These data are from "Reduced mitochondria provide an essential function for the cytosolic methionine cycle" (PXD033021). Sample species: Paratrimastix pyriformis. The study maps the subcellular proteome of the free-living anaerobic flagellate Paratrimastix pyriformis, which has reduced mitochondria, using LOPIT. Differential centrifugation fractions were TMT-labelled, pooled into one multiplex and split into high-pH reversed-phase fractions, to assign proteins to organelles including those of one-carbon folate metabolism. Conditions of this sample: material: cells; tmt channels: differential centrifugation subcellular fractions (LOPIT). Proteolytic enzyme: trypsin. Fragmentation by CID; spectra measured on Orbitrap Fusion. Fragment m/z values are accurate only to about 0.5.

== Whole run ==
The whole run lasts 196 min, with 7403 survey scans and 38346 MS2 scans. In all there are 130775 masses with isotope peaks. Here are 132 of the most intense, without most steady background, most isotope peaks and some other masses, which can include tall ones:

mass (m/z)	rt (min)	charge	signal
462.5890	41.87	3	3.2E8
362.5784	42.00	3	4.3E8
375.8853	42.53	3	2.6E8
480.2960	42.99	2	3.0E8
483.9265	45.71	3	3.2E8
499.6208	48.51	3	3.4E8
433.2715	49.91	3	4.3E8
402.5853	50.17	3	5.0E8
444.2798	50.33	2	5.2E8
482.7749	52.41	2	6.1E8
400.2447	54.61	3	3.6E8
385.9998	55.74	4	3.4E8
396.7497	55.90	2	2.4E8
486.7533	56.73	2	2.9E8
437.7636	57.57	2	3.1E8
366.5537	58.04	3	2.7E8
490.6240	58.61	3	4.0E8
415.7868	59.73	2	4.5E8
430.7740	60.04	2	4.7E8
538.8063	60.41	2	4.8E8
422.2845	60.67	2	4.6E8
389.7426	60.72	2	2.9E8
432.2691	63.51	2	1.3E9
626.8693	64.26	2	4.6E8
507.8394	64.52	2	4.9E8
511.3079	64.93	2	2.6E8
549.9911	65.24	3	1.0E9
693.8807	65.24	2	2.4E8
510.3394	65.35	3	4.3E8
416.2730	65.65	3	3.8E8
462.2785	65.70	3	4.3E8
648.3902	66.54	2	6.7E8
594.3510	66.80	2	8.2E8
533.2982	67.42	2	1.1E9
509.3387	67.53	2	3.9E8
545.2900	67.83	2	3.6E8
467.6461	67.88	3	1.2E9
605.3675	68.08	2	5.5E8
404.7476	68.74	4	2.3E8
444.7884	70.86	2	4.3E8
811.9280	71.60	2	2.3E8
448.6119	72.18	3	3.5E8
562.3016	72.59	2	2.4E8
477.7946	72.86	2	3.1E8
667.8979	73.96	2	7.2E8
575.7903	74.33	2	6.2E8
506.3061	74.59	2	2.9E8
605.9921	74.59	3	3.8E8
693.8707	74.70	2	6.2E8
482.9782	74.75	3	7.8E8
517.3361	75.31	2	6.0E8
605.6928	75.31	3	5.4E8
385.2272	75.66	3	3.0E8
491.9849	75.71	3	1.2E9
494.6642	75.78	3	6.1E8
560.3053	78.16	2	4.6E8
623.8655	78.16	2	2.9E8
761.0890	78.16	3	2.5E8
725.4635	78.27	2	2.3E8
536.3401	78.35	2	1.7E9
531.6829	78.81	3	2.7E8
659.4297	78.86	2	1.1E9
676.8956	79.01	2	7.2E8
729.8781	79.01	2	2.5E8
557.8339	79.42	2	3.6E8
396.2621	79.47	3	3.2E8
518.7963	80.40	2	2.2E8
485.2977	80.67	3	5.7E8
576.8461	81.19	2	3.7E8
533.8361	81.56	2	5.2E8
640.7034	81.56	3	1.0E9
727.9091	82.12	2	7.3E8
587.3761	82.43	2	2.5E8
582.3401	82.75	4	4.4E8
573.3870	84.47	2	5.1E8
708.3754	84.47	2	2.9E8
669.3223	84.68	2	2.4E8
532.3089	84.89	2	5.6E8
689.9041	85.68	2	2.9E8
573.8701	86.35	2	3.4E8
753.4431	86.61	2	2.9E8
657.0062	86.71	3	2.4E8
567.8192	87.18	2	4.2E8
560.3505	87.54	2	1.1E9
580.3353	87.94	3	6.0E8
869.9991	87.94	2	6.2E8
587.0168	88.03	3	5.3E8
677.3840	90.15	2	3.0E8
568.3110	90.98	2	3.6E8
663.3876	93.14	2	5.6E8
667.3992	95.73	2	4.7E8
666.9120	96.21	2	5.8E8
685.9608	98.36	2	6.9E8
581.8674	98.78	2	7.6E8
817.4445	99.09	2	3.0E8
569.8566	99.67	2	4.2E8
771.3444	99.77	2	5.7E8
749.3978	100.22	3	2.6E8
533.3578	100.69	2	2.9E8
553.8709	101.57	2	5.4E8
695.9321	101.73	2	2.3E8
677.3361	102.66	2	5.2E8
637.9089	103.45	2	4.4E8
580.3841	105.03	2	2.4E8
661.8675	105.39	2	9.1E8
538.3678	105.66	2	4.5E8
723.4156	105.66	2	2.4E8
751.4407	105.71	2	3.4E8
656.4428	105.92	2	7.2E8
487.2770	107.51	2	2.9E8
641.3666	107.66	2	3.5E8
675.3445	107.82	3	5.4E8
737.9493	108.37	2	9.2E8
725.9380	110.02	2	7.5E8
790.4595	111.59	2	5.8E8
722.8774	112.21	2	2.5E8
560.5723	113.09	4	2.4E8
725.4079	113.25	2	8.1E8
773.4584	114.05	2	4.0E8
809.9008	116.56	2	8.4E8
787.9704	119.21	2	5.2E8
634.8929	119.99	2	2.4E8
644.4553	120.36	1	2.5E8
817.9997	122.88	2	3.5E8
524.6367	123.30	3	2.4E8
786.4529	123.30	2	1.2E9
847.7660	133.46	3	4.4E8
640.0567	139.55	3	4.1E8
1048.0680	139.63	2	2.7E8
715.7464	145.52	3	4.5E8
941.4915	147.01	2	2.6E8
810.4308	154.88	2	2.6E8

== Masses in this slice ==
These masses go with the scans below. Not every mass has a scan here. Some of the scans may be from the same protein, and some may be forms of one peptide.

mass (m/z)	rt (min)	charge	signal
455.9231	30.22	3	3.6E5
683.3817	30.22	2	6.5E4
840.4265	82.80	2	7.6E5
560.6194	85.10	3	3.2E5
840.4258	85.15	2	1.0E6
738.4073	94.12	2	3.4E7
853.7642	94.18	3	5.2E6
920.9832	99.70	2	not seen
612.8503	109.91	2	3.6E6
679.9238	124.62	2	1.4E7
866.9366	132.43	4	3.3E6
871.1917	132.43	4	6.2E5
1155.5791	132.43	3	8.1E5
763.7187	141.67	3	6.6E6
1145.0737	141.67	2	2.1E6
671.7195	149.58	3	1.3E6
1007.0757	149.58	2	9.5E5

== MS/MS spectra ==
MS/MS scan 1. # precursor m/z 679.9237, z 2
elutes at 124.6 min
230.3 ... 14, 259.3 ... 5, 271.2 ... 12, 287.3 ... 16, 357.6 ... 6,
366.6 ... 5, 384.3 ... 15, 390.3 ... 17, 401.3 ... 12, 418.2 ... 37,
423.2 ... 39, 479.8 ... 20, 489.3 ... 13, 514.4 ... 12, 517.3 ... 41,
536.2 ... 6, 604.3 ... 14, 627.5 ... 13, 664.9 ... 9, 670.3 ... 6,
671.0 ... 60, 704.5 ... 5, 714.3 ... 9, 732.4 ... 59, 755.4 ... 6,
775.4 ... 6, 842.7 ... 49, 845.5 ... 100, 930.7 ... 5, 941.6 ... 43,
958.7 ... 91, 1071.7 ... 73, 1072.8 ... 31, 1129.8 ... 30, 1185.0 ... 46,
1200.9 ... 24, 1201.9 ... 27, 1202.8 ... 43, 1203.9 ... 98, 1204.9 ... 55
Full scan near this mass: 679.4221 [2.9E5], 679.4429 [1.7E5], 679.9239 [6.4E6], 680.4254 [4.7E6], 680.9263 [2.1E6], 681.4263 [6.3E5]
Proposed peptides:
1. [TMT6plex]-GMVSQLILLR | 99%
Identified fragments: 259.3 = a_1+, 271.2 = y_2-NH3+, 287.3 = b_1+, 384.3 = y_3-NH3+, 390.3 = a_2+, 401.3 = y_3+, 418.2 = b_2+, 489.3 = a_3+, 514.4 = y_4+, 517.3 = b_3+, 604.3 = b_4+, 627.5 = y_5+, 671.0 = prec-H2O++, 704.5 = a_5+, 714.3 = b_5-H2O+, 732.4 = b_5+, 755.4 = y_6+, 842.7 = y_7+, 845.5 = b_6+, 930.7 = a_7+, 941.6 = y_8+, 958.7 = b_7+, 1071.7 = b_8+, 1185.0 = b_9+

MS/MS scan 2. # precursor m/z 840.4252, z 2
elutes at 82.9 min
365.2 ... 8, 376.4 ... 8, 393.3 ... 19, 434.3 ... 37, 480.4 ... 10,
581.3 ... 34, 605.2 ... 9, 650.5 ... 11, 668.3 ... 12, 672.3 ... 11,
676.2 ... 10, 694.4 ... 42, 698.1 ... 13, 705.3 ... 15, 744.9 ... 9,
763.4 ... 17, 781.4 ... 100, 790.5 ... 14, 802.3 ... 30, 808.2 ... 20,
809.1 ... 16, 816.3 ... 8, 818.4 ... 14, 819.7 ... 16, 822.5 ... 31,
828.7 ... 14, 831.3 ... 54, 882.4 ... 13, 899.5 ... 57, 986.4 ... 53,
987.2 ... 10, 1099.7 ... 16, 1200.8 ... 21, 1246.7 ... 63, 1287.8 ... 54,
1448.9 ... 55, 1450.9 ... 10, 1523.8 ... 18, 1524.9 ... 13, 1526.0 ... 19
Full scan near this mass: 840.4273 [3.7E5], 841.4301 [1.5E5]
Proposed peptides:
1. [TMT6plex]-YSTISPPGVN[Deamidated]SDGR | 99%
Identified fragments: 365.2 = a_1+, 393.3 = b_1+, 434.3 = y_4+, 480.4 = b_2+, 581.3 = b_3+, 676.2 = b_4-H2O+, 694.4 = b_4+, 705.3 = y_7+, 763.4 = b_5-H2O+, 781.4 = b_5+, 802.3 = y_8+, 831.3 = prec-H2O++, 882.4 = y_9-NH3+, 899.5 = y_9+, 986.4 = y_10+, 1099.7 = y_11+, 1200.8 = y_12+, 1246.7 = b_10+, 1287.8 = y_13+, 1448.9 = b_12+

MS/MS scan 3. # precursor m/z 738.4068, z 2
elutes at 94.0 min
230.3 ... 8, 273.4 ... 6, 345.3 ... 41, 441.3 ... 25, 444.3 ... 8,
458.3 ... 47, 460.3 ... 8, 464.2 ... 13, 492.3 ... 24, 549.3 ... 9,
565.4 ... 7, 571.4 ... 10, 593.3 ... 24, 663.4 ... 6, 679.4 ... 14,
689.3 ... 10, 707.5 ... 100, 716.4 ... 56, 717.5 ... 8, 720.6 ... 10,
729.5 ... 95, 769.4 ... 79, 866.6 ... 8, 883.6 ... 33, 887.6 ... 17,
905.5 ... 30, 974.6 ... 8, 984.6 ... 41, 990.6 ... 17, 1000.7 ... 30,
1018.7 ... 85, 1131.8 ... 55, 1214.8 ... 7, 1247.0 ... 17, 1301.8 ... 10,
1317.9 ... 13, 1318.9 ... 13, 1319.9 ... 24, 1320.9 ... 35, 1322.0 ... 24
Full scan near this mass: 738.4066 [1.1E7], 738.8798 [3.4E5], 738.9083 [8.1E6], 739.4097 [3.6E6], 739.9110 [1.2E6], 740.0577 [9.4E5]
Proposed peptides:
1. [TMT6plex]-DFTNPTLPVSR | 99%
Identified fragments: 345.3 = b_1+, 441.3 = y_4-NH3+, 458.3 = y_4+, 464.2 = a_2+, 492.3 = b_2+, 565.4 = a_3+, 571.4 = y_5+, 593.3 = b_3+, 679.4 = a_4+, 689.3 = b_4-H2O+, 707.5 = b_4+, 729.5 = prec-H2O++, 769.4 = y_7+, 866.6 = y_8-NH3+, 883.6 = y_8+, 887.6 = b_6-H2O+, 905.5 = b_6+, 984.6 = y_9+, 990.6 = a_7+, 1000.7 = b_7-H2O+, 1018.7 = b_7+, 1131.8 = y_10+, 1214.8 = b_9+, 1301.8 = b_10+

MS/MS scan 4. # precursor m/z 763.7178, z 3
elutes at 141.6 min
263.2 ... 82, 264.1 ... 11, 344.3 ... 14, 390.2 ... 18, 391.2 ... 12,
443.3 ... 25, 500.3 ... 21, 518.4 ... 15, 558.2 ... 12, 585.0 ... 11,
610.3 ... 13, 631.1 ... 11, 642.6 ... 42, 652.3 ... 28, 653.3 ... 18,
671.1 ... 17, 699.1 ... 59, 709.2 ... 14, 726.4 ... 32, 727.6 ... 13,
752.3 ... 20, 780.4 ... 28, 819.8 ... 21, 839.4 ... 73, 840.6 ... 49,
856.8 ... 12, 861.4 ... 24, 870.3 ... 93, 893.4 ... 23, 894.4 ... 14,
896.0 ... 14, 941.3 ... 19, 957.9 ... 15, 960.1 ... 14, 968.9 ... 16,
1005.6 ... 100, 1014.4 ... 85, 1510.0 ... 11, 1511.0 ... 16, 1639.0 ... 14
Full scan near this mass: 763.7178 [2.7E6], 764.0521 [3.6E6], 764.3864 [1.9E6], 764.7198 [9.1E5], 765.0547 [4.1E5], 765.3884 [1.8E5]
Proposed peptides:
1. [TMT6plex]-NVGPEISQNDLLQTC[Carbamidomethyl]QPF | 99%
Identified fragments: 263.2 = y_2+, 344.3 = b_1+, 391.2 = y_3+, 443.3 = b_2+, 500.3 = b_3+, 585.0 = b_9++, 642.6 = b_10++, 652.3 = y_5+, 699.1 = b_11++, 726.4 = b_5+, 727.6 = b_5+ M+1, 780.4 = y_6+, 819.8 = b_13++, 839.4 = b_6+, 840.6 = b_6+ M+1, 861.4 = b_14-H2O++ or b_14-NH3++, 870.3 = b_14++, 893.4 = y_7+, 894.4 = y_7+ M+1, 1014.4 = b_16++

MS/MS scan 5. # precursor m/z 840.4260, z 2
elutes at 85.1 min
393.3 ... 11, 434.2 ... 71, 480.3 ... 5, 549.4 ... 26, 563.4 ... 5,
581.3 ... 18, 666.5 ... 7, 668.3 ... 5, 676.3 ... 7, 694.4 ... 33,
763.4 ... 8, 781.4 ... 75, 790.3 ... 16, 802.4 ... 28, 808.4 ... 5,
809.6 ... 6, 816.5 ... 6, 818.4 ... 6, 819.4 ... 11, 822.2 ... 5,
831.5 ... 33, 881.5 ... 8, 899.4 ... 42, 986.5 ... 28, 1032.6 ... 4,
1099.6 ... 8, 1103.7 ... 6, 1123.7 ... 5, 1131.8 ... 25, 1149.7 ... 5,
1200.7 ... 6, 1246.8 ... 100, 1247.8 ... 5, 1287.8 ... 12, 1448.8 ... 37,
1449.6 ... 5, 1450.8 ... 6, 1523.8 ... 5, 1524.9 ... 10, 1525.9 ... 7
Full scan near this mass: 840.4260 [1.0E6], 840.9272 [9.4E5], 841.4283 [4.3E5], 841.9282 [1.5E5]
The same precursor as scan 2, but 2 min later. Recurring here: scan 2's b_12+, y_4+, y_8+, y_9+, y_10+, y_11+, y_12+ and y_13+.
Proposed peptides:
1. [TMT6plex]-YSTISPPGVN[Deamidated]SDGR | 99%
Identified fragments: 393.3 = b_1+, 434.2 = y_4+, 480.3 = b_2+, 549.4 = y_5+, 563.4 = b_3-H2O+, 581.3 = b_3+, 666.5 = a_4+, 676.3 = b_4-H2O+, 694.4 = b_4+, 763.4 = b_5-H2O+, 781.4 = b_5+, 802.4 = y_8+, 831.5 = prec-H2O++, 881.5 = y_9-H2O+, 899.4 = y_9+, 986.5 = y_10+, 1032.6 = b_8+, 1099.6 = y_11+, 1103.7 = a_9+, 1131.8 = b_9+, 1200.7 = y_12+, 1246.8 = b_10+, 1247.8 = b_10+ M+1, 1287.8 = y_13+, 1448.8 = b_12+

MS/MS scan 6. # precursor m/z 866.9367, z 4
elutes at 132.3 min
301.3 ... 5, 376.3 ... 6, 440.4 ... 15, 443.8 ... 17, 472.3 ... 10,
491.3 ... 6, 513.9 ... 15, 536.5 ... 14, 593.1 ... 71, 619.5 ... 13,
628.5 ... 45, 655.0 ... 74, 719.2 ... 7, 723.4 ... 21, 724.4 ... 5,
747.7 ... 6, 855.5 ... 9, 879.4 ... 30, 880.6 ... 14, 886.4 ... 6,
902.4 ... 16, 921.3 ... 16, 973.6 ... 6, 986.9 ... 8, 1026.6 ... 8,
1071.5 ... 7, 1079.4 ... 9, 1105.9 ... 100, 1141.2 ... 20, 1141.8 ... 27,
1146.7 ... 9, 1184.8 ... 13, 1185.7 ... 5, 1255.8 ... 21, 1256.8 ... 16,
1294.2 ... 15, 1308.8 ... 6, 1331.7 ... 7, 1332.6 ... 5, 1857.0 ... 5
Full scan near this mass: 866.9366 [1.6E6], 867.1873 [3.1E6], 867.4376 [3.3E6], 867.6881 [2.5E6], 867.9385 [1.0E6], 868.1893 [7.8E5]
Proposed peptides:
1. [TMT6plex]-APPPMYGQLAPTQQMMGQPGQFPYGADK[TMT6plex] | 99%
Identified fragments: 301.3 = b_1+, 376.3 = y_1+, 440.4 = y_6++, 443.8 = b_6++, 472.3 = b_7++, 491.3 = y_2+, 513.9 = y_7++, 536.5 = b_8++, 593.1 = b_9++, 619.5 = y_4+, 628.5 = b_10++, 655.0 = y_10++, 719.2 = y_11++, 723.4 = b_5+, 724.4 = b_5+ M+1, 747.7 = y_12++, 855.5 = b_14++, 879.4 = y_6+, 880.6 = y_6+ M+1, 886.4 = b_6+, 921.3 = b_15++, 986.9 = b_16++, 1026.6 = y_7+, 1071.5 = b_8+, 1079.4 = b_18++, 1105.9 = y_18++, 1141.2 = y_19++, 1184.8 = b_9+, 1185.7 = b_9+ M+1, 1255.8 = b_10+, 1256.8 = b_10+ M+1, 1308.8 = y_10+

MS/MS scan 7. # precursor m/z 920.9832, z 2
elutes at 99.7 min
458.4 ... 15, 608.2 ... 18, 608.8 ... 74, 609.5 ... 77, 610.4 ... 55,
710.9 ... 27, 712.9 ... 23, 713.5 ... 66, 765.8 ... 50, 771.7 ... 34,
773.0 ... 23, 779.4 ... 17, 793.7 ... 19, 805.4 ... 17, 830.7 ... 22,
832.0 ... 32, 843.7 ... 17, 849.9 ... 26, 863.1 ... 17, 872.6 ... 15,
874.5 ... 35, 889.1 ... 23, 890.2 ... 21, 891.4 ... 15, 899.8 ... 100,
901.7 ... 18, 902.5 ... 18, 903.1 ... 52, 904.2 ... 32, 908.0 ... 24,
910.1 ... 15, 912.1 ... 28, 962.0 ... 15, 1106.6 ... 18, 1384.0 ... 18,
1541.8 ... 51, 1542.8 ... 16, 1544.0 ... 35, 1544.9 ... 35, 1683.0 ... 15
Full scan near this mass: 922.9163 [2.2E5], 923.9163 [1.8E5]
Proposed peptides:
1. [TMT6plex]-EVLGFSEDEETK[TMT6plex] | 60%
Identified fragments: 458.4 = b_2+, 912.1 = prec-H2O++, 1106.6 = b_8+

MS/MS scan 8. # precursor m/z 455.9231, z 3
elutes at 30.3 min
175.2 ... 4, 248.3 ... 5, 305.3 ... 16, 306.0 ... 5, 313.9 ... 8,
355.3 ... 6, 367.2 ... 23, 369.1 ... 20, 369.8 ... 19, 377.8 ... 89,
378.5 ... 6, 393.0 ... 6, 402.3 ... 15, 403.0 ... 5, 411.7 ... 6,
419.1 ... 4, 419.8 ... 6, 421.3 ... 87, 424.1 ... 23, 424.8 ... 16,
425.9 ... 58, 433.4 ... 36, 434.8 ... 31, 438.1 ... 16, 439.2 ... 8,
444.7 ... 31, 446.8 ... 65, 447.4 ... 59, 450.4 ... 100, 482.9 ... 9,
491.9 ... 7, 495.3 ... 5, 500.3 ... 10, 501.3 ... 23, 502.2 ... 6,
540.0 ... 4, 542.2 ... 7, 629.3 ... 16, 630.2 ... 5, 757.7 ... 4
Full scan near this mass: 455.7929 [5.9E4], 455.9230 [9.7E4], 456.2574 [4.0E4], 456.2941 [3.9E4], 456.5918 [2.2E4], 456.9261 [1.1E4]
Proposed peptides:
1. [TMT6plex]-HQNQQVNIR | 99%
Identified fragments: 175.2 = y_1+, 248.3 = b_2++, 305.3 = b_3++, 367.2 = b_1+, 369.1 = b_4++, 402.3 = y_3+, 424.1 = b_5-H2O++, 433.4 = b_5++, 482.9 = b_6++, 495.3 = b_2+, 500.3 = y_8++, 501.3 = y_4+, 502.2 = y_4+ M+1, 540.0 = b_7++, 629.3 = y_5+, 630.2 = y_5+ M+1

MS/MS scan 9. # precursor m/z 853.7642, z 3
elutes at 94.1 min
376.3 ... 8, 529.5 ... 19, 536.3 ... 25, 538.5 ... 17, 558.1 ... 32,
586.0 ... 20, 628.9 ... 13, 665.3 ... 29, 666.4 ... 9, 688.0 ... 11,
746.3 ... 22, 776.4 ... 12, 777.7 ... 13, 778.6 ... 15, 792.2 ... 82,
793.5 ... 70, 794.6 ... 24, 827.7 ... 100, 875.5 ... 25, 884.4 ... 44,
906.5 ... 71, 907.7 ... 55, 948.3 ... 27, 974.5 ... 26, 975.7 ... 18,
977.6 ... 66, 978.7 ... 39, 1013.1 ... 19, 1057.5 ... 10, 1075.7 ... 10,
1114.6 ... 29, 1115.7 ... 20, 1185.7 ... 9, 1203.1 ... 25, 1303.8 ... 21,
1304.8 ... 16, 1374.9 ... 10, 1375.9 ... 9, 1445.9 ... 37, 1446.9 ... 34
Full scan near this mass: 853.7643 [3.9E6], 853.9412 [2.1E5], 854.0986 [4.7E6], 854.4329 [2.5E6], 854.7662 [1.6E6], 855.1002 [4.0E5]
Proposed peptides: unassigned

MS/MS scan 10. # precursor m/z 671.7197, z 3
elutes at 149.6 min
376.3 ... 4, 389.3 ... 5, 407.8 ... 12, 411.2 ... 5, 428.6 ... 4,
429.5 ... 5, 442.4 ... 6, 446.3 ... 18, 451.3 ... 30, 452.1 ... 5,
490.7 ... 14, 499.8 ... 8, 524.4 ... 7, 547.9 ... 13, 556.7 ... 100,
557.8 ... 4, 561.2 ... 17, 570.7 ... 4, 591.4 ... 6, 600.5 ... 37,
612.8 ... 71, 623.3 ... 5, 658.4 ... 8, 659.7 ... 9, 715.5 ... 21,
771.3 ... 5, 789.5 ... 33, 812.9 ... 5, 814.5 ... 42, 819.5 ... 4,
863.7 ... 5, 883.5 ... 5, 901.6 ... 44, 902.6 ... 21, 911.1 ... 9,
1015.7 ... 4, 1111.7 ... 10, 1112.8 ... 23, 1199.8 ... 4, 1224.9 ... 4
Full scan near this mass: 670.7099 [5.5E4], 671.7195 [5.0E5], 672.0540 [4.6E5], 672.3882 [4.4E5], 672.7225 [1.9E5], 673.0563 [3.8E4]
Proposed peptides:
1. [TMT6plex]-LDGSLVSPIILDDGTLR | 99%
Identified fragments: 389.3 = y_3+, 407.8 = b_6++, 446.3 = y_4+, 451.3 = b_7++ or y_8++, 490.7 = b_8-H2O++, 556.7 = b_9++ or y_10++, 561.2 = y_5+, 591.4 = y_11-H2O++, 600.5 = y_11++, 612.8 = b_10++, 658.4 = y_6-H2O+, 715.5 = b_5+, 789.5 = y_7+, 812.9 = b_14++, 814.5 = b_6+, 863.7 = b_15++, 883.5 = b_7-H2O+, 901.6 = b_7+, 911.1 = b_16-H2O++, 1015.7 = y_9+, 1111.7 = b_9+, 1112.8 = y_10+, 1199.8 = y_11+, 1224.9 = b_10+

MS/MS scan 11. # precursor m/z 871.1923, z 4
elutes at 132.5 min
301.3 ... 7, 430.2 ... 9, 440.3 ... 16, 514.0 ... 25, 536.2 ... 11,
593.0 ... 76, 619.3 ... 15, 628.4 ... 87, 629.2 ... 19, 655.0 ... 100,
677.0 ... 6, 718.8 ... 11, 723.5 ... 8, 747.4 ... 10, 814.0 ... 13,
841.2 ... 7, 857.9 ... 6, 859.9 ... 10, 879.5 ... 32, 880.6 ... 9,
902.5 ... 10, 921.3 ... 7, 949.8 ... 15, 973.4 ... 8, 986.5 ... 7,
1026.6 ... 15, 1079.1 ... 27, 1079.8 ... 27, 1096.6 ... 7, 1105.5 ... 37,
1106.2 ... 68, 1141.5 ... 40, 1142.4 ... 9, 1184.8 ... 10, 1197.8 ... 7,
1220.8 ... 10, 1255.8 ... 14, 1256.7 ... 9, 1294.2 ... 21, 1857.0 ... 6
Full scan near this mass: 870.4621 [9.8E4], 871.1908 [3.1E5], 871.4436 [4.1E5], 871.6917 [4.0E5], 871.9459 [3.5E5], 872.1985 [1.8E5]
Proposed peptides:
1. [TMT6plex]-APPPMYGQLAPTQQM[Oxidation]MGQPGQFPYGADK[TMT6plex] as its M+1 isotope | 45%
2. [TMT6plex]-APPPMYGQLAPTQQMM[Oxidation]GQPGQFPYGADK[TMT6plex] as its M+1 isotope | 45%
Too few site-determining ions to place the modification firmly.
Identified fragments for the first candidate: 301.3 = b_1+, 440.3 = y_6++, 514.0 = y_7++, 593.0 = b_9++, 619.3 = y_4+, 628.4 = b_10++, 655.0 = y_10++, 677.0 = b_11++, 723.5 = b_5+, 747.4 = y_12++, 879.5 = y_6+, 880.6 = y_6+ M+1, 1026.6 = y_7+, 1184.8 = b_9+, 1255.8 = b_10+, 1256.7 = b_10+ M+1, 1857.0 = b_15+

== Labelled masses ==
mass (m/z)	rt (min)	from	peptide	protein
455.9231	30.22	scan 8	[TMT6plex]-HQNQQVNIR	Polypyrimidine tract-binding protein 3 (A0ABQ8UZY9)
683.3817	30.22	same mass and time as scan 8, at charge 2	[TMT6plex]-HQNQQVNIR	Polypyrimidine tract-binding protein 3 (A0ABQ8UZY9)
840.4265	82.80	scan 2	[TMT6plex]-YSTISPPGVN[Deamidated]SDGR	Polypyrimidine tract-binding protein 3 (A0ABQ8UZY9)
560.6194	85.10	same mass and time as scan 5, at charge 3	[TMT6plex]-YSTISPPGVN[Deamidated]SDGR	Polypyrimidine tract-binding protein 3 (A0ABQ8UZY9)
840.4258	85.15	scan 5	[TMT6plex]-YSTISPPGVN[Deamidated]SDGR	Polypyrimidine tract-binding protein 3 (A0ABQ8UZY9)
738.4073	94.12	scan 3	[TMT6plex]-DFTNPTLPVSR	Polypyrimidine tract-binding protein 3 (A0ABQ8UZY9)
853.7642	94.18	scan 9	unknown	-
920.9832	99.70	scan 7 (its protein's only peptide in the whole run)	[TMT6plex]-EVLGFSEDEETK[TMT6plex] (uncertain)	Rod shape-determining protein MreD (A0ABQ8UU08), if the peptide is right (rests on one peptide)
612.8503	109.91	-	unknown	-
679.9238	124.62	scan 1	[TMT6plex]-GMVSQLILLR	Polypyrimidine tract-binding protein 3 (A0ABQ8UZY9)
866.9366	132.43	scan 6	[TMT6plex]-APPPMYGQLAPTQQMMGQPGQFPYGADK[TMT6plex]	Polypyrimidine tract-binding protein 3 (A0ABQ8UZY9)
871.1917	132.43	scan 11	[TMT6plex]-APPPMYGQLAPTQQM[Oxidation]MGQPGQFPYGADK[TMT6plex] as its M+1 isotope (site uncertain)	Polypyrimidine tract-binding protein 3 (A0ABQ8UZY9)
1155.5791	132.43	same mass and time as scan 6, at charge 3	[TMT6plex]-APPPMYGQLAPTQQMMGQPGQFPYGADK[TMT6plex]	Polypyrimidine tract-binding protein 3 (A0ABQ8UZY9)
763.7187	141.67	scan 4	[TMT6plex]-NVGPEISQNDLLQTC[Carbamidomethyl]QPF	Polypyrimidine tract-binding protein 3 (A0ABQ8UZY9)
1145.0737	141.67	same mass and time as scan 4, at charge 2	[TMT6plex]-NVGPEISQNDLLQTC[Carbamidomethyl]QPF	Polypyrimidine tract-binding protein 3 (A0ABQ8UZY9)
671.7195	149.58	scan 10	[TMT6plex]-LDGSLVSPIILDDGTLR	RNA ligase (A0ABQ8UEM1)
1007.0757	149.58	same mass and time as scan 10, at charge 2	[TMT6plex]-LDGSLVSPIILDDGTLR	RNA ligase (A0ABQ8UEM1)

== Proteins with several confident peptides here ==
- Scans 1, 2, 3, 4, 5, 6, 8 and 11: 6 peptides of Polypyrimidine tract-binding protein 3 (PAPYR_406, A0ABQ8UZY9). These scans cover residues 22-49, 71-79, 205-243 and 317-330 of its 436 residues.